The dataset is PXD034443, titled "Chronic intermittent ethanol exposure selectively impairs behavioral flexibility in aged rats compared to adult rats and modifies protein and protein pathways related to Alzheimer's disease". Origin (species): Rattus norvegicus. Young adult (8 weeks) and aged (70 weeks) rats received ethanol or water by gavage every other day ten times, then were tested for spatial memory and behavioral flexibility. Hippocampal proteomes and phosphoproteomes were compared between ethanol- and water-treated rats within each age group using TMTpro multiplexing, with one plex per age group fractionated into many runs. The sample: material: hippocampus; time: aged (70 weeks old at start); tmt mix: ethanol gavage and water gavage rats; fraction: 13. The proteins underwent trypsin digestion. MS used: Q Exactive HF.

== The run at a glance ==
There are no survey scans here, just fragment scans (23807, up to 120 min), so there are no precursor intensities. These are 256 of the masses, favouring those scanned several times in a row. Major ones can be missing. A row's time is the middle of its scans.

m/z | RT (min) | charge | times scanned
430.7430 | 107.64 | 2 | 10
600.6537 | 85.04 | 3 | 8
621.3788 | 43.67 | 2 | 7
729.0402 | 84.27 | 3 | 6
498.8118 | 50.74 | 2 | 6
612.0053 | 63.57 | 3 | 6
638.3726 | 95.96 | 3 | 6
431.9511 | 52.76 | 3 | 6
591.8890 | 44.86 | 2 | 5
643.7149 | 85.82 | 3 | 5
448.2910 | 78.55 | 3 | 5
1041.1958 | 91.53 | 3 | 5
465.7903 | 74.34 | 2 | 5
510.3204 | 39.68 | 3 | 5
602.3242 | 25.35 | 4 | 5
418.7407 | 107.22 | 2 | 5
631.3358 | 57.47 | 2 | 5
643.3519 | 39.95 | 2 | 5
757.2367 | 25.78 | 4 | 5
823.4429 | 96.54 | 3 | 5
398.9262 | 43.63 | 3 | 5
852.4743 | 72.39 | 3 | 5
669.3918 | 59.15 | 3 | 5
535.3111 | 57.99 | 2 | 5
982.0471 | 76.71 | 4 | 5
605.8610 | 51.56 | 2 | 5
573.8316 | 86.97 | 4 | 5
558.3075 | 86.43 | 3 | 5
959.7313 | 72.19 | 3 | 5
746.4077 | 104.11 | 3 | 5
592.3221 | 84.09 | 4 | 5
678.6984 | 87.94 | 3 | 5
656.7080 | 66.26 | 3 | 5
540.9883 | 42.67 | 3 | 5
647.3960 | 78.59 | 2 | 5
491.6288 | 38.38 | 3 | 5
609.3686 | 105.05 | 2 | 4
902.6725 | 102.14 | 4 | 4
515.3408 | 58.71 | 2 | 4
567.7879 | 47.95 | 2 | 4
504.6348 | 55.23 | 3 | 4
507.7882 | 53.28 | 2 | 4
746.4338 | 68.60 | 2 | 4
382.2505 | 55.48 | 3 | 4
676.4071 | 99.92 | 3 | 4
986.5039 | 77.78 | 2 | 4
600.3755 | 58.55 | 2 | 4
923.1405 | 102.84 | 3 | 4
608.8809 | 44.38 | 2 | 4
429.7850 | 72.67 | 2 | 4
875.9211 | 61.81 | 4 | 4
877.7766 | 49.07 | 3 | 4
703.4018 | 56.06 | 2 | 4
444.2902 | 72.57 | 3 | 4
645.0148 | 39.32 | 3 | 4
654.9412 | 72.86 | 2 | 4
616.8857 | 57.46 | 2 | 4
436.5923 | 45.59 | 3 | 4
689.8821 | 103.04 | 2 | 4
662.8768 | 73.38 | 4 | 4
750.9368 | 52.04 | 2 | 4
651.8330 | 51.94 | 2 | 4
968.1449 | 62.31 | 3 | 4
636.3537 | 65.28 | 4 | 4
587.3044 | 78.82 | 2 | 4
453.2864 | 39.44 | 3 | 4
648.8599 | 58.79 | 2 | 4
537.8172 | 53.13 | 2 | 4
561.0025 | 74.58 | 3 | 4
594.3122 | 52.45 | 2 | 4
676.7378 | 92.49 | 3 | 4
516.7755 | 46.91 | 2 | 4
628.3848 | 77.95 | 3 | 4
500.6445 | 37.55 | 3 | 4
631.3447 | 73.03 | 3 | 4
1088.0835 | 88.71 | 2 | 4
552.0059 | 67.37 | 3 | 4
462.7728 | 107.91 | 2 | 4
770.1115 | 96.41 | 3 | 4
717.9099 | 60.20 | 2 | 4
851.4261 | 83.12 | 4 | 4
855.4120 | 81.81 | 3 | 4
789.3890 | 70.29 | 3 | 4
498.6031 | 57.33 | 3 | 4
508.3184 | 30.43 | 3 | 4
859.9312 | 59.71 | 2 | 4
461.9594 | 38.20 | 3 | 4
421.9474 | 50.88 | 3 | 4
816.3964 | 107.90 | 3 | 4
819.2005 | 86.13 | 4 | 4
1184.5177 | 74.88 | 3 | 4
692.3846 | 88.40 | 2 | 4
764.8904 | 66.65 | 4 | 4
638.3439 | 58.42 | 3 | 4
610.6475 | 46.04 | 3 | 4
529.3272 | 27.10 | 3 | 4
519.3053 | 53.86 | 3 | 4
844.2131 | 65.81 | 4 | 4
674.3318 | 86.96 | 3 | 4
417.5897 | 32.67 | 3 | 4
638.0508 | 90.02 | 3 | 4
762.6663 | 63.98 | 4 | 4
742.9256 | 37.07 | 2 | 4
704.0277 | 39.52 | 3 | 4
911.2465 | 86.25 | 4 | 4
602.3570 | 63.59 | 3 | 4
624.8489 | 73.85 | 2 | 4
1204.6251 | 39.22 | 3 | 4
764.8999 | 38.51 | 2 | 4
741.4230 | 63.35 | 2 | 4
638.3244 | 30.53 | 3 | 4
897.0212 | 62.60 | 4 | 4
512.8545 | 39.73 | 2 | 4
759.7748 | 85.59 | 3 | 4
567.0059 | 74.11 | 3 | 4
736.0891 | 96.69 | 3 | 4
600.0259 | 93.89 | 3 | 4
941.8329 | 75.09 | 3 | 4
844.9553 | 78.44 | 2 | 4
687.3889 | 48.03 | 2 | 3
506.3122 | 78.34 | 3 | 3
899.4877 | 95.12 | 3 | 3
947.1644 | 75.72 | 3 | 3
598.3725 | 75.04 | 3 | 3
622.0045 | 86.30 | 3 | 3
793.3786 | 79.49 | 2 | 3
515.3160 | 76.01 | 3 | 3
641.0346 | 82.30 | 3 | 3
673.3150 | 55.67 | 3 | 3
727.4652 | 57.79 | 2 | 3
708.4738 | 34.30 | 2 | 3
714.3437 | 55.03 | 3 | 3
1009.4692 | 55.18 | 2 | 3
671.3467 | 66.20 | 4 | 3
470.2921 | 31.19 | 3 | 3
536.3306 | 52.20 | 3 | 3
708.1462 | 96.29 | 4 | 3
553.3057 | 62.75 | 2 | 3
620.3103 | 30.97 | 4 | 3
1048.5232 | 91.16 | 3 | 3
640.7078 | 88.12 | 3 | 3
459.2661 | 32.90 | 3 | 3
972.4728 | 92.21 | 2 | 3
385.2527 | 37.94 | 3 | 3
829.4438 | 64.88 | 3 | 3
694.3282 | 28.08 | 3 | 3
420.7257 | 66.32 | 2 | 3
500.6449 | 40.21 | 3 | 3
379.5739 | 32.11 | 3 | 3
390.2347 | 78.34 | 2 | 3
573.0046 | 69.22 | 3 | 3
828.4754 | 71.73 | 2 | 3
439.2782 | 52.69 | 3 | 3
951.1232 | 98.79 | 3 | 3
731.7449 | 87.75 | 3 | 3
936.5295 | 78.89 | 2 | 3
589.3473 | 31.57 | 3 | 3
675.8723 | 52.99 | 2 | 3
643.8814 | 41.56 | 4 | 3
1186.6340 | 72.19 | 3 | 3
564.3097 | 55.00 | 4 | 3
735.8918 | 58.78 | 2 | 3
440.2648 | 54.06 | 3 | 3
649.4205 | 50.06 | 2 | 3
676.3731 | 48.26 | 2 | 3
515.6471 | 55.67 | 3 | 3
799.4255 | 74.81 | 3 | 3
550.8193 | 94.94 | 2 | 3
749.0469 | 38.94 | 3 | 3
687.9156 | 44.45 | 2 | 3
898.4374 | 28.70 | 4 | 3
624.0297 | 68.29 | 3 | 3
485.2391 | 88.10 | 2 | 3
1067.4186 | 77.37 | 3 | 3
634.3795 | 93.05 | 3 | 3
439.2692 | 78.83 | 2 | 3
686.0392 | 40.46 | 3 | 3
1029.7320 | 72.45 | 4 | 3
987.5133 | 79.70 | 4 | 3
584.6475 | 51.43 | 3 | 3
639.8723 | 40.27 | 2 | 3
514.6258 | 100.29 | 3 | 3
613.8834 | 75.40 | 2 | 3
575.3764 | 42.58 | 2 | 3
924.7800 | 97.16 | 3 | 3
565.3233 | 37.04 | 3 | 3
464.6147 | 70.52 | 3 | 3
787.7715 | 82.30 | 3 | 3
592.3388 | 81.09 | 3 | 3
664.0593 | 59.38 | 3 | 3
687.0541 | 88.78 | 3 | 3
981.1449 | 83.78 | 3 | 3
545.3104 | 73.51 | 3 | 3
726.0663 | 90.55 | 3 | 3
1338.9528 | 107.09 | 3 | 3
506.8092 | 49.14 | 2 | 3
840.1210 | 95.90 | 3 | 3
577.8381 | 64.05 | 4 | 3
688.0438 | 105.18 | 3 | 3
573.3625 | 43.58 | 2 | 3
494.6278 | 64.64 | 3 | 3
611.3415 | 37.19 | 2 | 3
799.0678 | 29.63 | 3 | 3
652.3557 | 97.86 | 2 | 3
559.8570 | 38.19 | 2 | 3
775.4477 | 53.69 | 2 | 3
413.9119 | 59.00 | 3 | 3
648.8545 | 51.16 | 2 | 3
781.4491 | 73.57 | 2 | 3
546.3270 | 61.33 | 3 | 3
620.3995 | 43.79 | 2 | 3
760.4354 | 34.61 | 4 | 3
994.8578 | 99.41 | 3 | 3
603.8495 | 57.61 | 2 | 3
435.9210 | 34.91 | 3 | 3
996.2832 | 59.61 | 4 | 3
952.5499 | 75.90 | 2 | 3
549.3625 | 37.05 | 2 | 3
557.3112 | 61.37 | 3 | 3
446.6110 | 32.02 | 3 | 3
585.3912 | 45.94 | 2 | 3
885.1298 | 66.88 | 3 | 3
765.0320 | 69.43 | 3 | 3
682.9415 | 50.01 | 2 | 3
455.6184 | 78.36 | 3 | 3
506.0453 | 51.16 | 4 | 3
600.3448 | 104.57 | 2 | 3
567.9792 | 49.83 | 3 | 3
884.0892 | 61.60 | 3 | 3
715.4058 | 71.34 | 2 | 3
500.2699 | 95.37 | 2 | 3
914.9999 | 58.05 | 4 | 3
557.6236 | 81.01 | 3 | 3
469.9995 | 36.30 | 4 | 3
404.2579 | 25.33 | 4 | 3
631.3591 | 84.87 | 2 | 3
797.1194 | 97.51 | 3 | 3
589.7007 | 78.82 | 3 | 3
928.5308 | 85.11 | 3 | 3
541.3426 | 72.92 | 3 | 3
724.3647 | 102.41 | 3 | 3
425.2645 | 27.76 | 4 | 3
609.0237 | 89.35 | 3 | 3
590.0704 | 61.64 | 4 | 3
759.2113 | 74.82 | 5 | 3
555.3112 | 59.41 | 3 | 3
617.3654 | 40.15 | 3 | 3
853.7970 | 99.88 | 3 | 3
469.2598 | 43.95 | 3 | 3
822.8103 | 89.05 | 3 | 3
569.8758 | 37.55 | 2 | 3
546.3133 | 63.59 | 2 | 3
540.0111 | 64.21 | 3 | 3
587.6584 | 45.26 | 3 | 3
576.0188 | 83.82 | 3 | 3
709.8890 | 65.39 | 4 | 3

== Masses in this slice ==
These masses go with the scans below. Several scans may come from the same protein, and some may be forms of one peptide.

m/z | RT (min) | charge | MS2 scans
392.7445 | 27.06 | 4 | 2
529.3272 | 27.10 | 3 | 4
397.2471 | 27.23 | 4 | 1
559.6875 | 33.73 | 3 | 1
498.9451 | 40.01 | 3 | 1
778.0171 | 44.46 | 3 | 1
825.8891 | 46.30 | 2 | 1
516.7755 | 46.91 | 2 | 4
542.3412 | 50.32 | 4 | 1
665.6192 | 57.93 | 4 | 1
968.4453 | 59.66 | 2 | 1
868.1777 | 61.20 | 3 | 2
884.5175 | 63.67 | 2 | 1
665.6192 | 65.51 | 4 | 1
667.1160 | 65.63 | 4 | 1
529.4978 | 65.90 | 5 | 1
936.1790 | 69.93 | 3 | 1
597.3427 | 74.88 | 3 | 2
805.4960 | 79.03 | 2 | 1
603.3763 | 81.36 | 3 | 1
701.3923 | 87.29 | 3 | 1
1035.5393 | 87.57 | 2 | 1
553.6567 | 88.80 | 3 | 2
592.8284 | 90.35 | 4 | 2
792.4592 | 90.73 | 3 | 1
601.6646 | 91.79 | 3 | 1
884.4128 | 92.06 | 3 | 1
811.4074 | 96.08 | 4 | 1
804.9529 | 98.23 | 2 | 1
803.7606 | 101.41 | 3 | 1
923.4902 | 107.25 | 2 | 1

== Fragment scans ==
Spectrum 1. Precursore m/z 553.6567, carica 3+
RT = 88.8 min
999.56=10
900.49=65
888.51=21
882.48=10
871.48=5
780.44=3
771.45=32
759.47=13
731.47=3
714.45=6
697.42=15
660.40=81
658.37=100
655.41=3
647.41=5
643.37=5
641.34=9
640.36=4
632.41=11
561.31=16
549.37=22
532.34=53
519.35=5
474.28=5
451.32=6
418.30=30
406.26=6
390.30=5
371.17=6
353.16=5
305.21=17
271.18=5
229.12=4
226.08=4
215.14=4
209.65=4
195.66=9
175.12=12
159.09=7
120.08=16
Candidate: (tmtpro)-LNQVELPSWLR - secure, 99%
Source protein: Phosphatidylserine decarboxylase proenzyme, mitochondrial (Pisd, D3ZAW2)
Interpreted peaks:
- imm. W, 159.09
- y1, 175.12
- VE internal, 229.12
- y2-NH3, 271.18
- whole tag, 305.21
- PSW-H2O internal, 353.16
- PSW internal, 371.17
- a1, 390.30
- b1, 418.30
- y3, 474.28
- b2, 532.34
- y4, 561.31
- a3, 632.41
- y5-H2O, 640.36
- y5-NH3, 641.34
- b3-NH3, 643.37
- y5, 658.37
- b3, 660.40
- a4, 731.47
- b4, 759.47
- y6, 771.45
- b5-NH3, 871.48
- y7-H2O, 882.48
- b5, 888.51
- y7, 900.49
- y8, 999.56

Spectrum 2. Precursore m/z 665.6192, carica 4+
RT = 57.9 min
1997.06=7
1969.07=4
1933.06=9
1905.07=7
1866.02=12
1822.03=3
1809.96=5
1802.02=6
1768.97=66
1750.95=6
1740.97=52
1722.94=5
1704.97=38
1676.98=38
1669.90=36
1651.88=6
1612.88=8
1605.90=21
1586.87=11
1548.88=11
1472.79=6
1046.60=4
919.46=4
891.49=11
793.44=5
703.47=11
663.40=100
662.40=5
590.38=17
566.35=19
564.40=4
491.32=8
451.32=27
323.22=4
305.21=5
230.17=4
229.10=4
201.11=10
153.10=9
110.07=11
Candidate: (tmtpro)-SVVLM(ox)SHLGRPDGVPMPDK(tmtpro) - secure, 99%
Source protein: Phosphoglycerate kinase 1 (Pgk1, P16617)
Interpreted peaks:
- imm. H, 110.07
- PM-CO internal, 201.11
- PM internal, 229.10
- whole tag, 305.21
- y1, 451.32
- b2, 491.32
- y2, 566.35
- b3, 590.38
- y3, 663.40
- b4, 703.47
- y12++, 793.44
- y5, 891.49
- y11, 1472.79
- b12-CH4SO, 1548.88
- b13-CH4SO, 1605.90
- b12, 1612.88
- b13-H2O, 1651.88
- b13, 1669.90
- b14-CH4SO, 1704.97
- y13, 1722.94
- a14, 1740.97
- b14-H2O, 1750.95
- b14, 1768.97
- b15-CH4SO, 1802.02
- y14, 1809.96
- b15, 1866.02
- b16-CH4SO, 1933.06
- a16, 1969.07
- b16, 1997.06

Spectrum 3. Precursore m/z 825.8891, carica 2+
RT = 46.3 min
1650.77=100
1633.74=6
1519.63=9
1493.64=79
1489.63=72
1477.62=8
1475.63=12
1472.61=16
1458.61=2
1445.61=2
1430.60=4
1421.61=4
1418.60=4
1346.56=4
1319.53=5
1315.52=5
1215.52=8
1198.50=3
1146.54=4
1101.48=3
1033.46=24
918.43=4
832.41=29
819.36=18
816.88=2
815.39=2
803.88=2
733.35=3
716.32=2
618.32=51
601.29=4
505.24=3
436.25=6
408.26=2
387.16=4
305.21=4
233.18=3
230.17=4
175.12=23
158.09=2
Candidate: (tmtpro)-MNN(-nh3)GDVDLTNDR - outside chance, 35%; (tmtpro)-MN(-nh3)NGDVDLTNDR - outside chance, 35%; something unlisted - outside chance, 30%
Too few site-determining ions to place the modification firmly.
Source protein: Contactin-1 (Cntn1, Q63198), if the peptide is right
Interpreted peaks, taking the likeliest candidate:
- y1-NH3, 158.09
- y1, 175.12
- whole tag, 305.21
- y3-NH3, 387.16
- a1, 408.26
- b1, 436.25
- y4, 505.24
- y5-NH3, 601.29
- y5, 618.32
- y6-NH3, 716.32
- y6, 733.35
- y7-NH3, 815.39
- precursor-H2O++, 816.88
- b5, 819.36
- y7, 832.41
- b6, 918.43
- b7, 1033.46
- y10, 1101.48
- b8, 1146.54
- y11-NH3, 1198.50
- y11, 1215.52
- precursor, 1650.77

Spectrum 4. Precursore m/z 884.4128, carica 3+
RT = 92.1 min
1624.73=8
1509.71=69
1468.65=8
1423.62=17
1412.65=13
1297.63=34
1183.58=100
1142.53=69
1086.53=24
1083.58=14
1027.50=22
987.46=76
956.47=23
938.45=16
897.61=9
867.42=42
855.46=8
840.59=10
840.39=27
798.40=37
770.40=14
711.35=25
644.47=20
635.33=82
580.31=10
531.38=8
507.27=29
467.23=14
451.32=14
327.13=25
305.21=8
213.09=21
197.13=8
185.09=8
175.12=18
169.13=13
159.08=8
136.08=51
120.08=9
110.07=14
Candidate: (tmtpro)-SDQYSAADPDNPVFEMLYER - secure, 99%
Source protein: Vacuolar protein sorting 13 homolog D (Vps13d, A0A8I6GHP9)
Interpreted peaks:
- imm. F, 120.08
- imm. Y, 136.08
- SA internal, 159.08
- PV-CO internal, 169.13
- y1, 175.12
- DP-CO internal, 185.09
- PV internal, 197.13
- DP internal, 213.09
- whole tag, 305.21
- PDN internal, 327.13
- y3, 467.23
- b2, 507.27
- y4, 580.31
- b3, 635.33
- y5, 711.35
- a4, 770.40
- b4, 798.40
- y6, 840.39
- b5-H2O, 867.42
- b6-H2O, 938.45
- b6, 956.47
- y7, 987.46
- b7, 1027.50
- y8, 1086.53
- b8, 1142.53
- y9, 1183.58
- y10, 1297.63
- y11, 1412.65
- b11, 1468.65
- y12, 1509.71
- y13, 1624.73

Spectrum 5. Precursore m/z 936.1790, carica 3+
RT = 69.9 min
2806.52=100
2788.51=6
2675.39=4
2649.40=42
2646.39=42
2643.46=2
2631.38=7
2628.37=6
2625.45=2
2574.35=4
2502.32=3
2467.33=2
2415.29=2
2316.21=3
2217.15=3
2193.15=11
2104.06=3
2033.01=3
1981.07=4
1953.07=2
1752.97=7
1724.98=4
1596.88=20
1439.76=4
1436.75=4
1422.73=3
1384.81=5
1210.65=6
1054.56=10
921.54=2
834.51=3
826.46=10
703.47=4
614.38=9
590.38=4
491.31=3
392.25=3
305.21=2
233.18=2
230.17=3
Compared with scan 2, the neutral mass is about 147.07 Da heavier. Recurring here: scan 2's b2, b3 and b4.
Candidate: (tmtpro)-SVVLMSHLGRPDGVPMPDK(tmtpro)Y - secure, 99%
Source protein: Phosphoglycerate kinase 1 (Pgk1, P16617)
Interpreted peaks:
- whole tag, 305.21
- b1, 392.25
- b2, 491.31
- b3, 590.38
- y2, 614.38
- b4, 703.47
- y4, 826.46
- b5, 834.51
- b6, 921.54
- y6, 1054.56
- y8, 1210.65
- b10, 1384.81
- y10, 1422.73
- b12, 1596.88
- a14, 1724.98
- b14, 1752.97
- a16, 1953.07
- b16, 1981.07
- y16, 2104.06
- b18, 2193.15
- y17, 2217.15
- y18, 2316.21
- y19, 2415.29
- b19, 2625.45
- precursor, 2806.52

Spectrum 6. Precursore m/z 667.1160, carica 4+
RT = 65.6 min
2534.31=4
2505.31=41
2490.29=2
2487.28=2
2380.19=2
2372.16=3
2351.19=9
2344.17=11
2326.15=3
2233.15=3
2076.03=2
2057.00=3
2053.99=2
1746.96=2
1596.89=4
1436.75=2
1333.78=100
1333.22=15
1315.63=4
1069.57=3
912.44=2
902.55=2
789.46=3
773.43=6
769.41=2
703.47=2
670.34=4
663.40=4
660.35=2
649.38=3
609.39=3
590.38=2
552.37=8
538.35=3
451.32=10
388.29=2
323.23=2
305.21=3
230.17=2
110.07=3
Candidate: not identified

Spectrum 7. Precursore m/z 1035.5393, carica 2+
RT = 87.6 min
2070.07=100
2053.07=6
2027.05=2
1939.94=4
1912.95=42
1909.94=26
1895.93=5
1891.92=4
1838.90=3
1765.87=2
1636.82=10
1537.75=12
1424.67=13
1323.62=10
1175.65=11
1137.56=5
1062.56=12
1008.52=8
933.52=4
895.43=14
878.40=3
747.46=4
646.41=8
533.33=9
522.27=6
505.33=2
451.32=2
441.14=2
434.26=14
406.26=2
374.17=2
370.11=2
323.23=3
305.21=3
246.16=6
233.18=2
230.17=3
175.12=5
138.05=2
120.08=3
Candidate: (tmtpro)-EVLTGEEIPFEFEAR - secure, 99%
Source protein: Vacuolar protein sorting 13 homolog D (Vps13d, A0A8I6GHP9)
Interpreted peaks:
- imm. F, 120.08
- y1, 175.12
- y2, 246.16
- whole tag, 305.21
- PFE internal, 374.17
- a1, 406.26
- b1, 434.26
- a2, 505.33
- y4, 522.27
- b2, 533.33
- b3, 646.41
- b4, 747.46
- y7-NH3, 878.40
- y7, 895.43
- b6, 933.52
- y8, 1008.52
- b7, 1062.56
- y9, 1137.56
- b8, 1175.65
- y11, 1323.62
- y12, 1424.67
- y13, 1537.75
- y14, 1636.82
- precursor, 2070.07

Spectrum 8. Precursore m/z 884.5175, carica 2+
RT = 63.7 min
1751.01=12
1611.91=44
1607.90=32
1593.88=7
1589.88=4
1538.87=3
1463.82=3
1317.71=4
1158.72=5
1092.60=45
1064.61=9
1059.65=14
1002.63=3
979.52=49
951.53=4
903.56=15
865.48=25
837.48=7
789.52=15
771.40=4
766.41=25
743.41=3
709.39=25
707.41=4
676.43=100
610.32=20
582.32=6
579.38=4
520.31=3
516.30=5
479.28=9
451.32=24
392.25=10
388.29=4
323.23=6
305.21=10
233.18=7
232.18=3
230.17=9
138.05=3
Candidate: (tmtpro)-SSMVGVNLPQK(tmtpro) - secure, 99%
Source protein: Phosphoglycerate kinase 1 (Pgk1, P16617)
Interpreted peaks:
- whole tag, 305.21
- b1, 392.25
- y1, 451.32
- b2, 479.28
- y2, 579.38
- a3, 582.32
- b3, 610.32
- y3, 676.43
- b4, 709.39
- b5, 766.41
- y4, 789.52
- a6, 837.48
- b6, 865.48
- y5, 903.56
- a7, 951.53
- b7, 979.52
- y6, 1002.63
- y7, 1059.65
- a8, 1064.61
- b8, 1092.60
- y8, 1158.72
- b10, 1317.71

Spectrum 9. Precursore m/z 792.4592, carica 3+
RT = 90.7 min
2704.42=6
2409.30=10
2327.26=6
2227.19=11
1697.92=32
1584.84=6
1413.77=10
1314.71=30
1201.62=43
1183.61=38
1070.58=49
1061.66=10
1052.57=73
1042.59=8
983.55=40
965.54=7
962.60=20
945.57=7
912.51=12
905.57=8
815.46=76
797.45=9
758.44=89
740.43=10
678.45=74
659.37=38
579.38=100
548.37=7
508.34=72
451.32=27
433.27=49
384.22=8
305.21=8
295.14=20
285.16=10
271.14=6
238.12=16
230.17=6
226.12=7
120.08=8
Candidate: (tmtpro)-QPEVGPASMIVGNLVAGK(tmtpro) - secure, 99%
Source protein: a variant or close relative of Disco-interacting protein 2 homolog C (Dip2c, D3ZZB0)
Interpreted peaks:
- GPA internal, 226.12
- VGN internal, 271.14
- GNL internal, 285.16
- whole tag, 305.21
- IVGN internal, 384.22
- b1, 433.27
- y1, 451.32
- y2, 508.34
- y3, 579.38
- b3, 659.37
- y4, 678.45
- b4-H2O, 740.43
- b4, 758.44
- b5-H2O, 797.45
- b5, 815.46
- y6, 905.57
- b6, 912.51
- y7-NH3, 945.57
- y7, 962.60
- b7-H2O, 965.54
- b7, 983.55
- a8, 1042.59
- b8-H2O, 1052.57
- y8, 1061.66
- b8, 1070.58
- b9-H2O, 1183.61
- b9, 1201.62
- b10, 1314.71
- b11, 1413.77
- b13, 1584.84
- b14, 1697.92

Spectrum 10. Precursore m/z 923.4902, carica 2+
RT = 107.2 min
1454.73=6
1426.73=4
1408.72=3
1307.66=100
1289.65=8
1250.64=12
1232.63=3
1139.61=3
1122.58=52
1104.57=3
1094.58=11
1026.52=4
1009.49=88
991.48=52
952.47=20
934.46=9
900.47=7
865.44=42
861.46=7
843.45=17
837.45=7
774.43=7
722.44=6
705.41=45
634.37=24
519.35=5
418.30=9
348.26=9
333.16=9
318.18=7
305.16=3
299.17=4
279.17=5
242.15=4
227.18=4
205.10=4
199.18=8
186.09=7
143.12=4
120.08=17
Candidate: unassigned

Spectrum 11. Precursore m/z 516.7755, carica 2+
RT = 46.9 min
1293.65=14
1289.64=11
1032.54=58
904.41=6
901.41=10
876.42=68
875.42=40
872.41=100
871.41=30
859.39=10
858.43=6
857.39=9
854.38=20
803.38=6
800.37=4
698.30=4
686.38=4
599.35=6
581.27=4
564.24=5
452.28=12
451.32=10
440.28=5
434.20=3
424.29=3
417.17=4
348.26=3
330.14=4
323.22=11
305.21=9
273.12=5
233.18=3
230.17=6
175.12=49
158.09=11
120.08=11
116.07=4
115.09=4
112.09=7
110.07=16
Candidate: (ac)-TSRSVLGDR - uncertain, 50%; something unlisted - uncertain, 50%
Source protein: Olfactory receptor (Or5bb12, D3ZSI9), if the peptide is right
Interpreted peaks:
- imm. R-NH3, 112.09
- a1, 116.07
- y1-NH3, 158.09
- y1, 175.12
- y2-NH3, 273.12
- y3-NH3, 330.14
- b6, 686.38
- b8, 858.43
- precursor, 1032.54

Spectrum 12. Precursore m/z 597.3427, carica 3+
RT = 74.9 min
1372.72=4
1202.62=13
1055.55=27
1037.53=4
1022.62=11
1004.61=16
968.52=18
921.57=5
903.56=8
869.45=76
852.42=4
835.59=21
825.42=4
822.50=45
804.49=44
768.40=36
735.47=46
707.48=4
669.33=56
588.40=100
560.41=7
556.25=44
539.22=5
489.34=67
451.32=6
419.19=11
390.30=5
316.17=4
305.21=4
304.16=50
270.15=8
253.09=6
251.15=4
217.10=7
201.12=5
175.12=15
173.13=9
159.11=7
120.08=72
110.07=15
Candidate: (tmtpro)-IAVFSVTVLHDER - secure, 99%
Source protein: Disco-interacting protein 2 homolog C (Dip2c, D3ZZB0)
Interpreted peaks:
- imm. H, 110.07
- imm. F, 120.08
- VT-CO internal, 173.13
- y1, 175.12
- VT internal, 201.12
- LH internal, 251.15
- HD internal, 253.09
- y2, 304.16
- whole tag, 305.21
- a1, 390.30
- y3, 419.19
- b2, 489.34
- y4-NH3, 539.22
- y4, 556.25
- a3, 560.41
- b3, 588.40
- y5, 669.33
- a4, 707.48
- b4, 735.47
- y6, 768.40
- b5-H2O, 804.49
- b5, 822.50
- y7-NH3, 852.42
- y7, 869.45
- b6-H2O, 903.56
- b6, 921.57
- y8, 968.52
- b7-H2O, 1004.61
- b7, 1022.62
- y9-H2O, 1037.53
- y9, 1055.55
- y10, 1202.62
- y12, 1372.72

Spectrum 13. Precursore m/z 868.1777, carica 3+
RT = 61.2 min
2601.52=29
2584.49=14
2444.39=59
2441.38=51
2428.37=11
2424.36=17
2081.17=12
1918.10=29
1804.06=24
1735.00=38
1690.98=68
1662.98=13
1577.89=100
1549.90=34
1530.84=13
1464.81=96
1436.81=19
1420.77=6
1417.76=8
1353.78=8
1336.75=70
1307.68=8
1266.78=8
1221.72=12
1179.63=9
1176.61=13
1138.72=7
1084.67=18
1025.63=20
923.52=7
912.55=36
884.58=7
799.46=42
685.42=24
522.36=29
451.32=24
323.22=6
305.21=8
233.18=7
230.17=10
Candidate: (tmtpro)-FK(tmtpro)AEHDQLLLNYAK(tmtpro) - secure, 99%
Source protein: Lamin-B1 (Lmnb1, P70615)
Interpreted peaks:
- whole tag, 305.21
- y1, 451.32
- y2, 522.36
- y3, 685.42
- y4, 799.46
- b2, 884.58
- y5, 912.55
- y6, 1025.63
- b4, 1084.67
- y7, 1138.72
- b5, 1221.72
- y8, 1266.78
- b6, 1336.75
- a7, 1436.81
- b7, 1464.81
- a8, 1549.90
- b8, 1577.89
- a9, 1662.98
- b9, 1690.98
- b10, 1804.06
- b11, 1918.10
- b12, 2081.17

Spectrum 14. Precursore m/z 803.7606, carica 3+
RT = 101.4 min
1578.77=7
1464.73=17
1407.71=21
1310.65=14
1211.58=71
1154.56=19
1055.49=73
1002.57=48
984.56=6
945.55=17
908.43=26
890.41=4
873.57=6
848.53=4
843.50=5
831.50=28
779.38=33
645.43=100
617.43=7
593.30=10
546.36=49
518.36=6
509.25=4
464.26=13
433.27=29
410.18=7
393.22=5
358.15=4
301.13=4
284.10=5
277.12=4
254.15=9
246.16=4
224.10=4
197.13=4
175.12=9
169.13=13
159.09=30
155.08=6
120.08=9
Candidate: (tmtpro)-QIVWNGPVGVFEWEAFAR - secure, 99%
Source protein: Phosphoglycerate kinase 1 (Pgk1, P16617)
Interpreted peaks:
- imm. F, 120.08
- GP internal, 155.08
- imm. W, 159.09
- PV-CO internal, 169.13
- y1, 175.12
- PV internal, 197.13
- y2, 246.16
- GPV internal, 254.15
- FE internal, 277.12
- WN internal, 301.13
- WNG internal, 358.15
- y3, 393.22
- b1, 433.27
- y4, 464.26
- a2, 518.36
- b2, 546.36
- y5, 593.30
- a3, 617.43
- b3, 645.43
- y6, 779.38
- b4, 831.50
- y7-H2O, 890.41
- y7, 908.43
- b5, 945.55
- b6-H2O, 984.56
- b6, 1002.57
- y8, 1055.49
- y9, 1154.56
- y10, 1211.58
- y11, 1310.65
- y12, 1407.71
- y13, 1464.73
- y14, 1578.77

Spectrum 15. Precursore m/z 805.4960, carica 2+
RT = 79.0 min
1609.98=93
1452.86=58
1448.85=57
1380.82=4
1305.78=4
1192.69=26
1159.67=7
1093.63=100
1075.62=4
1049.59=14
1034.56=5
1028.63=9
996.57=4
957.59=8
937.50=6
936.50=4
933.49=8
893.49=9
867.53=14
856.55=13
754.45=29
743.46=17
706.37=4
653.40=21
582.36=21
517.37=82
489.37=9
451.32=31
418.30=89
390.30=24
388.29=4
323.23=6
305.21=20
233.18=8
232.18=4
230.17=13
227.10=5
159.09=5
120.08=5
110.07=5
Candidate: (tmtpro)-IVPEITAMK(tmtpro) - secure, 99%
Source protein: DNA topoisomerase 2 (Top2b, A0A8I5Y7L4)
Interpreted peaks:
- PE internal, 227.10
- whole tag, 305.21
- a1, 390.30
- b1, 418.30
- y1, 451.32
- a2, 489.37
- b2, 517.37
- y2, 582.36
- y3, 653.40
- b4, 743.46
- y4, 754.45
- b5, 856.55
- y5, 867.53
- b6, 957.59
- y6, 996.57
- b7, 1028.63
- y7-H2O, 1075.62
- y7, 1093.63
- b8, 1159.67
- y8, 1192.69
- precursor, 1609.98

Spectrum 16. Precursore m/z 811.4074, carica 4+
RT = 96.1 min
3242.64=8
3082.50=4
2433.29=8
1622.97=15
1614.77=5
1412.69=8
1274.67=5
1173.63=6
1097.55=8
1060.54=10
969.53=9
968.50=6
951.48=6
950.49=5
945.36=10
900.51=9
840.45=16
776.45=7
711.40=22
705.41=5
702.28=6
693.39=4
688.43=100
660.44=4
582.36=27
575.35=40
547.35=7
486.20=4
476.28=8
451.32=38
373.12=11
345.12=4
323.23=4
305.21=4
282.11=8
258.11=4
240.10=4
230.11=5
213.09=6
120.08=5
Candidate: (tmtpro)-NGVLPDC(cam)LTDGADVVSDLEQEEMK(tmtpro) - secure, 99%
Source protein: Cilia- and flagella-associated protein 36 (Cfap36, Q4V8E4)
Interpreted peaks:
- PD internal, 213.09
- EQ-CO internal, 230.11
- EQ-H2O internal, 240.10
- EQ internal, 258.11
- whole tag, 305.21
- PDC(cam) internal, 373.12
- y1, 451.32
- b2, 476.28
- LPDC(cam) internal, 486.20
- a3, 547.35
- b3, 575.35
- y2, 582.36
- a4, 660.44
- b4, 688.43
- y3-H2O, 693.39
- PDC(cam)LTD internal, 702.28
- y3, 711.40
- y4, 840.45
- b6, 900.51
- y5-H2O, 950.49
- y5-NH3, 951.48
- y5, 968.50
- b7, 1060.54
- y6, 1097.55
- b8, 1173.63
- b9, 1274.67
- y9, 1412.69
- b13-H2O, 1614.77

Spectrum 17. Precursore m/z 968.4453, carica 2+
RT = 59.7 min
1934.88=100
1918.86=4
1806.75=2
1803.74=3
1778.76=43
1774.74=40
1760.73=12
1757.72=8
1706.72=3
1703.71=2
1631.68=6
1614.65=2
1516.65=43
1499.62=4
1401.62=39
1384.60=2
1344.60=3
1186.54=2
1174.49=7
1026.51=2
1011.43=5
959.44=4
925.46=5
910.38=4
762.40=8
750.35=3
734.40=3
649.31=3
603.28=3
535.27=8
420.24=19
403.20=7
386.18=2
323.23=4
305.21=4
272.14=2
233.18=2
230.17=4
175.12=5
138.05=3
Candidate: (tmtpro)-N(deam)DGGIYTC(cam)FAENNR - secure, 99%
Source protein: Contactin-1 (Cntn1, Q63198)
Interpreted peaks:
- y1, 175.12
- y2-NH3, 272.14
- whole tag, 305.21
- y3-NH3, 386.18
- y3, 403.20
- b1, 420.24
- b2, 535.27
- y5, 603.28
- b4, 649.31
- a5, 734.40
- y6, 750.35
- b5, 762.40
- y7, 910.38
- b6, 925.46
- precursor-H2O++, 959.44
- y8, 1011.43
- b7, 1026.51
- y9, 1174.49
- b8, 1186.54
- y11, 1344.60
- y12-NH3, 1384.60
- y12, 1401.62
- y13-NH3, 1499.62
- y13, 1516.65

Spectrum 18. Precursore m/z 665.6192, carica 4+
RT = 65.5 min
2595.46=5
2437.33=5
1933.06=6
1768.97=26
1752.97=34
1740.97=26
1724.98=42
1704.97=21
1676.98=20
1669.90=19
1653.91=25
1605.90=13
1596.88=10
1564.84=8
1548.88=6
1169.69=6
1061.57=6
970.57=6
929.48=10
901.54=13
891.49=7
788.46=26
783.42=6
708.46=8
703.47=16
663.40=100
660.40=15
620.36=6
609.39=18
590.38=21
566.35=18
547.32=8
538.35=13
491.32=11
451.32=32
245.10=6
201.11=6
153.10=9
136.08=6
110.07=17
Same precursor as scan 2, but 8 min later. The peaks in common include scan 2's b3, b4, b13, b14, y1, y2, y3 and y5.
Candidate: (tmtpro)-SVVLM(ox)SHLGRPDGVPMPDK(tmtpro) - favoured, 80%; (tmtpro)-SVVLMSHLGRPDGVPM(ox)PDK(tmtpro) - outside chance, 10%
Too few site-determining ions to place the modification firmly.
Source protein: Phosphoglycerate kinase 1 (Pgk1, P16617)
Interpreted peaks, taking the likeliest candidate:
- imm. H, 110.07
- y1, 451.32
- b2, 491.32
- y2, 566.35
- b3, 590.38
- y3, 663.40
- b4, 703.47
- y5, 891.49
- b12-CH4SO, 1548.88
- b13-CH4SO, 1605.90
- b13, 1669.90
- b14-CH4SO, 1704.97
- a14, 1740.97
- b14, 1768.97
- b16-CH4SO, 1933.06

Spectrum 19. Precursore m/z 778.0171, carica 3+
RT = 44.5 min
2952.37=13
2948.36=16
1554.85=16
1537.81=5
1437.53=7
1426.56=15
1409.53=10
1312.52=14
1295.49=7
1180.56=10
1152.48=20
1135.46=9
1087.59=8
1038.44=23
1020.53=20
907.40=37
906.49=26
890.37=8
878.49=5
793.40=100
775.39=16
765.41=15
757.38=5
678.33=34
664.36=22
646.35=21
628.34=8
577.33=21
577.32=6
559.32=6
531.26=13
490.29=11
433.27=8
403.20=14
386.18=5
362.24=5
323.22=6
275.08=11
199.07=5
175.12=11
Candidate: (tmtpro)-GAGSSEINC(cam)NMNDFQNNR - secure, 99%
Source protein: Vacuolar protein sorting 13 homolog D (Vps13d, A0A8I6GHP9)
Interpreted peaks:
- y1, 175.12
- NC(cam) internal, 275.08
- b1, 362.24
- y3-NH3, 386.18
- y3, 403.20
- b2, 433.27
- b3, 490.29
- y4, 531.26
- b4-H2O, 559.32
- b4, 577.33
- b5-H2O, 646.35
- b5, 664.36
- y5, 678.33
- a6, 765.41
- b6-H2O, 775.39
- b6, 793.40
- a7, 878.49
- y7-NH3, 890.37
- b7, 906.49
- y7, 907.40
- b8, 1020.53
- y8, 1038.44
- y9-NH3, 1135.46
- y9, 1152.48
- b9, 1180.56
- y10-NH3, 1295.49
- y10, 1312.52
- y11-NH3, 1409.53
- y11, 1426.56

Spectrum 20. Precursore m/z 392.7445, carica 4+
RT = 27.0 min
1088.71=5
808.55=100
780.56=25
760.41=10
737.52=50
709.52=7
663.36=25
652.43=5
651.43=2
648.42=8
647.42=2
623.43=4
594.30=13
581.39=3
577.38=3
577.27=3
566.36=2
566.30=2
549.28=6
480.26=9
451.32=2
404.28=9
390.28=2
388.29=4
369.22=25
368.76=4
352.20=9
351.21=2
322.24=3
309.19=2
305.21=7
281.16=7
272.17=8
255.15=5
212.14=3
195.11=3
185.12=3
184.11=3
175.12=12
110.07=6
Candidate: (tmtpro)-K(tmtpro)APPS(-h2o)QPPR - probable, 90%
Source protein: Contactin-1 (Cntn1, Q63198)
Interpreted peaks:
- y1, 175.12
- y3++, 185.12
- PP internal, 195.11
- y2-NH3, 255.15
- y2, 272.17
- whole tag, 305.21
- y3-H2O, 351.21
- y3-NH3, 352.20
- y3, 369.22
- y4-NH3, 480.26
- y5-NH3, 549.28
- y5, 566.30
- y6, 663.36
- a1, 709.52
- b1, 737.52
- y7, 760.41
- a2, 780.56
- b2, 808.55

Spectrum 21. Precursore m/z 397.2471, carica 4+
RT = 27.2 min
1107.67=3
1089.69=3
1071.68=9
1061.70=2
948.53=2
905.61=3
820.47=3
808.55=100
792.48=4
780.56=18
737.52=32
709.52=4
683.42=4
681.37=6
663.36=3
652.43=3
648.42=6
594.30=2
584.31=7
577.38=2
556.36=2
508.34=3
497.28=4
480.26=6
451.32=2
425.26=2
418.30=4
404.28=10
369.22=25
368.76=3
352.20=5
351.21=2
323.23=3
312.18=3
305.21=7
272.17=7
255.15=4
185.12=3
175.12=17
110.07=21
Compared with scan 20, this peptide measures about 18.01 Da heavier. The peaks in common include scan 20's b1, b2, y1, y2, y3 and y3++. Shifted by that mass: scan 20's y5 to 584.31, y6 to 681.37.
Candidate: (tmtpro)-K(tmtpro)APPSQPPR - secure, 99%
Source protein: Contactin-1 (Cntn1, Q63198)
Interpreted peaks:
- y1, 175.12
- y3++, 185.12
- y2-NH3, 255.15
- y2, 272.17
- whole tag, 305.21
- y3-H2O, 351.21
- y3-NH3, 352.20
- y3, 369.22
- y4-NH3, 480.26
- y4, 497.28
- y5, 584.31
- y6-H2O, 663.36
- y6, 681.37
- a1, 709.52
- b1, 737.52
- a2, 780.56
- b2, 808.55
- b3, 905.61
- a5, 1061.70
- b5-H2O, 1071.68
- b5, 1089.69

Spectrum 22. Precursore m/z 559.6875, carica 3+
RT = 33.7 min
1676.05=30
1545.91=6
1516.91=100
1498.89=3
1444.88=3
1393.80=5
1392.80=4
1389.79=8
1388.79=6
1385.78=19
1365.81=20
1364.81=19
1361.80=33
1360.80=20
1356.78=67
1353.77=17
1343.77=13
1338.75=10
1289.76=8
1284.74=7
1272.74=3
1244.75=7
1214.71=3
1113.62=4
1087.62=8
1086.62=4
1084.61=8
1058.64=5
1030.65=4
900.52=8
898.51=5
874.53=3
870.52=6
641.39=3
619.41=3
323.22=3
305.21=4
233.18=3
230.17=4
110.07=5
Candidate: not identified

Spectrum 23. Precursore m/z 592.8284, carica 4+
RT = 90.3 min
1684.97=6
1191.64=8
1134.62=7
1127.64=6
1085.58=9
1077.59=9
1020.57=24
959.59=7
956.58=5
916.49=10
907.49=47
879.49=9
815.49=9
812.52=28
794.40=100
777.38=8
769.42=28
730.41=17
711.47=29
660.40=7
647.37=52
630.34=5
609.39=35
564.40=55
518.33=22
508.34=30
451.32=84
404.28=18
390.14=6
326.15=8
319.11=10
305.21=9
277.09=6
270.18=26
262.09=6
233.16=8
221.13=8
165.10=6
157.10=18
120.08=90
Candidate: (tmtpro)-VNEM(ox)IIGGGM(ox)AFTFLK(tmtpro) - secure, 99%
Source protein: Phosphoglycerate kinase 1 (Pgk1, P16617)
Interpreted peaks:
- imm. F, 120.08
- GGM(ox) internal, 262.09
- EM(ox) internal, 277.09
- whole tag, 305.21
- GGGM(ox) internal, 319.11
- b1, 404.28
- y1, 451.32
- b2, 518.33
- y2, 564.40
- b3-NH3, 630.34
- b3, 647.37
- y3, 711.47
- b4-CH4SO, 730.41
- b4-NH3, 777.38
- b4, 794.40
- y4, 812.52
- a5, 879.49
- b5, 907.49
- b6-CH4SO, 956.58
- y5, 959.59
- b6, 1020.57
- b7, 1077.59
- b9-CH4SO, 1127.64
- b8, 1134.62
- b9, 1191.64

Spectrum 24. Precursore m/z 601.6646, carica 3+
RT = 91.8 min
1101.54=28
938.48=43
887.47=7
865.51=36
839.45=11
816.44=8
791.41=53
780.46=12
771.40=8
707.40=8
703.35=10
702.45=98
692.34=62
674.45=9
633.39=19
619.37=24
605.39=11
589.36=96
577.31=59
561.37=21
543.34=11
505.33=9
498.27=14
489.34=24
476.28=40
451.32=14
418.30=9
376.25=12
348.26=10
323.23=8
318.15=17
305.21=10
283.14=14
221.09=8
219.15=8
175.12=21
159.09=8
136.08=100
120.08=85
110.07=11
Candidate: (tmtpro)-NGLIYFVDGTMIR - secure, 99%
Source protein: Teneurin transmembrane protein 3 (Tenm3, A0ABK0M886)
Interpreted peaks:
- imm. F, 120.08
- imm. Y, 136.08
- y1, 175.12
- whole tag, 305.21
- b2, 476.28
- a3, 561.37
- y5, 577.31
- b3, 589.36
- a4, 674.45
- y6, 692.34
- b4, 702.45
- y7, 791.41
- b5, 865.51
- y8, 938.48
- y9, 1101.54

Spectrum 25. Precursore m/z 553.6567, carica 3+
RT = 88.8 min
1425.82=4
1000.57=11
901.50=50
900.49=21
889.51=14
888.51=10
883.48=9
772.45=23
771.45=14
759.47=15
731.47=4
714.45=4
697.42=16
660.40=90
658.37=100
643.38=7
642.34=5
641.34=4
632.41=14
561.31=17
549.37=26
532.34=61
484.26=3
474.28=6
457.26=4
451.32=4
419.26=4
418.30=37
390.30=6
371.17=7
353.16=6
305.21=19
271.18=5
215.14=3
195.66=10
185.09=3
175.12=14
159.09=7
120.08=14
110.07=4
Same precursor as scan 1 and at about the same time. Shared peaks include scan 1's b4, b5, y1, y3, y4, y5, y6 and y7.
Candidate: (tmtpro)-LNQVELPSWLR - secure, 99%
Source protein: Phosphatidylserine decarboxylase proenzyme, mitochondrial (Pisd, D3ZAW2)
Interpreted peaks:
- imm. W, 159.09
- y1, 175.12
- PS internal, 185.09
- y2-NH3, 271.18
- whole tag, 305.21
- PSW-H2O internal, 353.16
- PSW internal, 371.17
- a1, 390.30
- b1, 418.30
- y3-NH3, 457.26
- y3, 474.28
- LPSW internal, 484.26
- b2, 532.34
- y4, 561.31
- a3, 632.41
- y5-NH3, 641.34
- b3-NH3, 643.38
- y5, 658.37
- b3, 660.40
- a4, 731.47
- b4, 759.47
- y6, 771.45
- b5, 888.51
- y7, 900.49

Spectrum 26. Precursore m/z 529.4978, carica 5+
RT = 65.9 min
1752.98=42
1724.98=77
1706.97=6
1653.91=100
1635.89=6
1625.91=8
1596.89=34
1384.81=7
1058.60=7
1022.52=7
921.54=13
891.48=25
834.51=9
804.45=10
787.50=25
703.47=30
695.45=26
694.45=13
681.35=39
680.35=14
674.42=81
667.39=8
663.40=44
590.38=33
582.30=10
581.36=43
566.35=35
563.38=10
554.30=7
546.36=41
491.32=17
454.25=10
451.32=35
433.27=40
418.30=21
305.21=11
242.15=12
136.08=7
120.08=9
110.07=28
Compared with scan 2, the neutral mass is about 16.00 Da lighter. Recurring here: scan 2's b2, b3, b4, y1, y2 and y3. Moved by the same mass: that scan's b12 to 1596.89, b13 to 1653.91, b14 to 1752.98.
Candidate: (tmtpro)-SVVLMSHLGRPDGVPMPDK(tmtpro) - secure, 99%
Source protein: Phosphoglycerate kinase 1 (Pgk1, P16617)
Interpreted peaks:
- imm. H, 110.07
- whole tag, 305.21
- y1, 451.32
- b2, 491.32
- y2, 566.35
- b3, 590.38
- y3, 663.40
- b4, 703.47
- b5, 834.51
- b6, 921.54
- b7, 1058.60
- b10, 1384.81
- b12, 1596.89
- a13, 1625.91
- b13-H2O, 1635.89
- b13, 1653.91
- a14, 1724.98
- b14, 1752.98

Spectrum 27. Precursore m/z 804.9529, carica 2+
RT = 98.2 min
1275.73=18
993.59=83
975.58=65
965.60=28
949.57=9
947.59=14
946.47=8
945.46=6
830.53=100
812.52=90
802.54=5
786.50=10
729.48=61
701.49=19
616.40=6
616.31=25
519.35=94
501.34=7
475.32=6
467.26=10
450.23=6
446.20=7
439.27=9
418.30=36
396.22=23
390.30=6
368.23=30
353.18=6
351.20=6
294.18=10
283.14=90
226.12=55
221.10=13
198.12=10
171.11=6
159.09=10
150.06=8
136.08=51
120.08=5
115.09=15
Candidate: (tmtpro)-LTPITYPQGLAM - secure, 99%
Source protein: Ras-related C3 botulinum toxin substrate 1 (Rac1, Q6RUV5)
Interpreted peaks:
- imm. Y, 136.08
- y1, 150.06
- GL internal, 171.11
- PQ-CO internal, 198.12
- y2, 221.10
- PQ internal, 226.12
- PQG internal, 283.14
- a1, 390.30
- PQGL internal, 396.22
- b1, 418.30
- YPQG internal, 446.20
- PQGLA internal, 467.26
- b2-H2O, 501.34
- b2, 519.35
- y6, 616.31
- b3, 616.40
- a4, 701.49
- b4, 729.48
- a5, 802.54
- b5-H2O, 812.52
- b5, 830.53
- a6, 965.60
- b6-H2O, 975.58
- b6, 993.59
- b9, 1275.73

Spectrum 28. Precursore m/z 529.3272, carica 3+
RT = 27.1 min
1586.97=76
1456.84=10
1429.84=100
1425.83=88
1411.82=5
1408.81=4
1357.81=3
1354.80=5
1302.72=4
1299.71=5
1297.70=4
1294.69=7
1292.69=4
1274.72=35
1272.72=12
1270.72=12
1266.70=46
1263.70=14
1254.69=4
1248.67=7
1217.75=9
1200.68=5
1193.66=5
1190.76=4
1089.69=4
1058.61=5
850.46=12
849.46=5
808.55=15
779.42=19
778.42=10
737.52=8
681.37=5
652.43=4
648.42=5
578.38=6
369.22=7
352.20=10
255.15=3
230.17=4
The same neutral mass as scan 21, at another charge and at about the same time. Shared peaks include scan 21's b1, b2, b5, y3 and y6.
Candidate: (tmtpro)-K(tmtpro)APPSQPPR - probable, 90%
Source protein: Contactin-1 (Cntn1, Q63198)
Interpreted peaks:
- y2-NH3, 255.15
- y3-NH3, 352.20
- y3, 369.22
- y6, 681.37
- b1, 737.52
- y7, 778.42
- b2, 808.55
- y8, 849.46
- b5, 1089.69
- b6, 1217.75

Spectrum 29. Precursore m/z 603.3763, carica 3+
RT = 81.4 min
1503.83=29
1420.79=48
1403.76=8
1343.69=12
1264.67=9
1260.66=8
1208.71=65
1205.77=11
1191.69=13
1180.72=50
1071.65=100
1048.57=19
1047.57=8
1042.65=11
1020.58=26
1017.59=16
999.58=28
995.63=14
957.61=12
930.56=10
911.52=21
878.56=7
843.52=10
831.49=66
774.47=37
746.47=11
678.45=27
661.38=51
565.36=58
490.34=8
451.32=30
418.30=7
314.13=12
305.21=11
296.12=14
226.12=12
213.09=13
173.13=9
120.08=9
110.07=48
Candidate: (tmtpro)-LEGGIGVSLINK(tmtpro) - secure, 99%
Source protein: Vacuolar protein sorting 13 homolog D (Vps13d, A0A8I6GHP9)
Interpreted peaks:
- whole tag, 305.21
- b1, 418.30
- y1, 451.32
- y2, 565.36
- b4, 661.38
- y3, 678.45
- a5, 746.47
- b5, 774.47
- b6, 831.49
- y5, 878.56
- b7, 930.56
- b8-H2O, 999.58
- b8, 1017.59

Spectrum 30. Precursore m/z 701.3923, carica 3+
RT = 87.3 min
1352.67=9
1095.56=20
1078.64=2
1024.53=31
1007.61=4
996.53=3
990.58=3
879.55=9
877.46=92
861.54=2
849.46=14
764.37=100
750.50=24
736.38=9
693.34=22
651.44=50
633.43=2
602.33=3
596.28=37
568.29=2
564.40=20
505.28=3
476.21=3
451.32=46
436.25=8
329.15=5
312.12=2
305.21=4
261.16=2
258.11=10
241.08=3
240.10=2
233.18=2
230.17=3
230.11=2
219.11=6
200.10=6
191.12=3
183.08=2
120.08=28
Candidate: (tmtpro)-MC(cam)PAIFAQEVSLK(tmtpro) - secure, 99%
Source protein: Phosphatidylinositol-specific phospholipase C, X domain containing 3 (Plcxd3, D4A1H2)
Interpreted peaks:
- imm. F, 120.08
- FA-CO internal, 191.12
- AQ internal, 200.10
- FA internal, 219.11
- QE-CO internal, 230.11
- QE-H2O internal, 240.10
- QE internal, 258.11
- IF internal, 261.16
- whole tag, 305.21
- AQE internal, 329.15
- b1, 436.25
- y1, 451.32
- FAQE internal, 476.21
- y2, 564.40
- a2, 568.29
- b2, 596.28
- y3-H2O, 633.43
- y3, 651.44
- b3, 693.34
- a4, 736.38
- y4, 750.50
- b4, 764.37
- a5, 849.46
- y5-H2O, 861.54
- b5, 877.46
- y5, 879.55
- y6-NH3, 990.58
- a6, 996.53
- y6, 1007.61
- b6, 1024.53
- y7, 1078.64
- b7, 1095.56
- b9, 1352.67

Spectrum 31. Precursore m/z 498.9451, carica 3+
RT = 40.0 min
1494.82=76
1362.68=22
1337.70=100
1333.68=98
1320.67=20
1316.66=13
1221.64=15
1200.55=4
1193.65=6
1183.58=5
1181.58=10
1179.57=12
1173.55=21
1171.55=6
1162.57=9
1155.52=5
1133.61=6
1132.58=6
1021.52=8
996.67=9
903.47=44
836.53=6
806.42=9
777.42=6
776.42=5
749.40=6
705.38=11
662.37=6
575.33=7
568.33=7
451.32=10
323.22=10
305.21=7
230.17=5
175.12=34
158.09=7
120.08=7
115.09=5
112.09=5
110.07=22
Candidate: (tmtpro)-MRPGSGMLSVR - secure, 99%
Source protein: Vacuolar protein sorting 13 homolog D (Vps13d, A0A8I6GHP9)
Interpreted peaks:
- imm. R-NH3, 112.09
- y1-NH3, 158.09
- y1, 175.12
- whole tag, 305.21
- b2-NH3, 575.33
- y6, 662.37
- y7, 749.40
- y8, 806.42
- y9, 903.47
- b7, 1021.52
- a9, 1193.65
- b9, 1221.64
- precursor, 1494.82

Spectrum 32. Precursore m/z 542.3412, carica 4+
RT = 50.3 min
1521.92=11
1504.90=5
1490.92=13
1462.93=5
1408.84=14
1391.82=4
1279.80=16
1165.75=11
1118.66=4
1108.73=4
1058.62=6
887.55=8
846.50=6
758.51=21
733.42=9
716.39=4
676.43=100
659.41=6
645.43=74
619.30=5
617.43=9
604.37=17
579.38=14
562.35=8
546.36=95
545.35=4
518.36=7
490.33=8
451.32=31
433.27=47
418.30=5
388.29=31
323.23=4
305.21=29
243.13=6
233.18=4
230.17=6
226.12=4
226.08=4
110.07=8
Candidate: (tmtpro)-QLVLENGK(tmtpro)PQK(tmtpro) - secure, 99%
Source protein: Elongation of very long chain fatty acids protein 4 (Elovl4, A6I1R8)
Interpreted peaks:
- PQ internal, 226.12
- LE internal, 243.13
- whole tag, 305.21
- b1, 433.27
- y1, 451.32
- GK(tmtpro) internal, 490.33
- a2, 518.36
- b2, 546.36
- y2-NH3, 562.35
- y2, 579.38
- NGK(tmtpro) internal, 604.37
- a3, 617.43
- b3, 645.43
- y3-NH3, 659.41
- y3, 676.43
- ENGK(tmtpro) internal, 733.42
- b4, 758.51
- b5, 887.55
- b7, 1058.62
- y4, 1108.73
- y5, 1165.75
- y6, 1279.80
- y7-NH3, 1391.82
- y7, 1408.84
- a8, 1462.93
- b8, 1490.92
- y8-NH3, 1504.90
- y8, 1521.92

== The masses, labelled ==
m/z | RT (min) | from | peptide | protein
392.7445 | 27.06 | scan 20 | (tmtpro)-K(tmtpro)APPS(-h2o)QPPR | Cntn1
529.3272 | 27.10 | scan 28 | (tmtpro)-K(tmtpro)APPSQPPR | Cntn1
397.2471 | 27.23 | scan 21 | (tmtpro)-K(tmtpro)APPSQPPR | Cntn1
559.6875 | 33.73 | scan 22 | not assigned | -
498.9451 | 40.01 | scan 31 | (tmtpro)-MRPGSGMLSVR | Vps13d
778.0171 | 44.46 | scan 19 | (tmtpro)-GAGSSEINC(cam)NMNDFQNNR | Vps13d
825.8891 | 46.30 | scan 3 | (tmtpro)-MNN(-nh3)GDVDLTNDR (only a guess) | Cntn1, if the peptide is right
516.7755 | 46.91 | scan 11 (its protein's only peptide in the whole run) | (ac)-TSRSVLGDR (uncertain) | Or5bb12, if the peptide is right (rests on one peptide)
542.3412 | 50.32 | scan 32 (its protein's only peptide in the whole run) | (tmtpro)-QLVLENGK(tmtpro)PQK(tmtpro) | Elovl4 (rests on one peptide)
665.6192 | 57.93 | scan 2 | (tmtpro)-SVVLM(ox)SHLGRPDGVPMPDK(tmtpro) | Pgk1
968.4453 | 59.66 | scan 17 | (tmtpro)-N(deam)DGGIYTC(cam)FAENNR | Cntn1
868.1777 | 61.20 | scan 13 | (tmtpro)-FK(tmtpro)AEHDQLLLNYAK(tmtpro) | Lmnb1
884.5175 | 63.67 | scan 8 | (tmtpro)-SSMVGVNLPQK(tmtpro) | Pgk1
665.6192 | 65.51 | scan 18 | (tmtpro)-SVVLM(ox)SHLGRPDGVPMPDK(tmtpro) (site uncertain) | Pgk1
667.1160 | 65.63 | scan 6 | not assigned | -
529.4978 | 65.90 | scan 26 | (tmtpro)-SVVLMSHLGRPDGVPMPDK(tmtpro) | Pgk1
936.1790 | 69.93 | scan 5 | (tmtpro)-SVVLMSHLGRPDGVPMPDK(tmtpro)Y | Pgk1
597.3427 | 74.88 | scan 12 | (tmtpro)-IAVFSVTVLHDER | Dip2c
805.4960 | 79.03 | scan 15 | (tmtpro)-IVPEITAMK(tmtpro) | Top2b
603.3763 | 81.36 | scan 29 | (tmtpro)-LEGGIGVSLINK(tmtpro) | Vps13d
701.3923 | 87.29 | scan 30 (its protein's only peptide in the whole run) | (tmtpro)-MC(cam)PAIFAQEVSLK(tmtpro) | Plcxd3 (rests on one peptide)
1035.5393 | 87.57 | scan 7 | (tmtpro)-EVLTGEEIPFEFEAR | Vps13d
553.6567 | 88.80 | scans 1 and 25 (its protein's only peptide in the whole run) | (tmtpro)-LNQVELPSWLR | Pisd (rests on one peptide)
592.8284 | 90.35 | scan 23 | (tmtpro)-VNEM(ox)IIGGGM(ox)AFTFLK(tmtpro) | Pgk1
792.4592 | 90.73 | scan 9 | (tmtpro)-QPEVGPASMIVGNLVAGK(tmtpro) | a variant or close relative of Dip2c
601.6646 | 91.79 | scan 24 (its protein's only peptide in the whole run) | (tmtpro)-NGLIYFVDGTMIR | Tenm3 (rests on one peptide)
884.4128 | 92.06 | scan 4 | (tmtpro)-SDQYSAADPDNPVFEMLYER | Vps13d
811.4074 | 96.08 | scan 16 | (tmtpro)-NGVLPDC(cam)LTDGADVVSDLEQEEMK(tmtpro) | Cfap36
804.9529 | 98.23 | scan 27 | (tmtpro)-LTPITYPQGLAM | Rac1
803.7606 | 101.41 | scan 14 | (tmtpro)-QIVWNGPVGVFEWEAFAR | Pgk1
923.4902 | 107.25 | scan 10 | not assigned | -

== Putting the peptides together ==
- Scans 2, 5, 8, 14, 18, 23 and 26: 5 peptides of Phosphoglycerate kinase 1 (Pgk1, P16617). These scans cover residues 57-76, 174-184, 231-246 and 333-350 of its 417 residues.
- Scans 4, 7, 19, 29 and 31: 5 peptides of Vacuolar protein sorting 13 homolog D (Vps13d, A0A8I6GHP9). These scans cover residues 597-616, 2943-2957, 3569-3586, 3770-3780 and 3835-3846 of its 4390 residues.
- Scans 9 and 12: 2 peptides of Disco-interacting protein 2 homolog C (Dip2c, D3ZZB0) or of its close relatives.
- Scans 17, 20, 21 and 28: 2 peptides of Contactin-1 (Cntn1, Q63198). These scans cover residues 477-490 and 904-912 of its 1021 residues. Scan 3 may belong here too.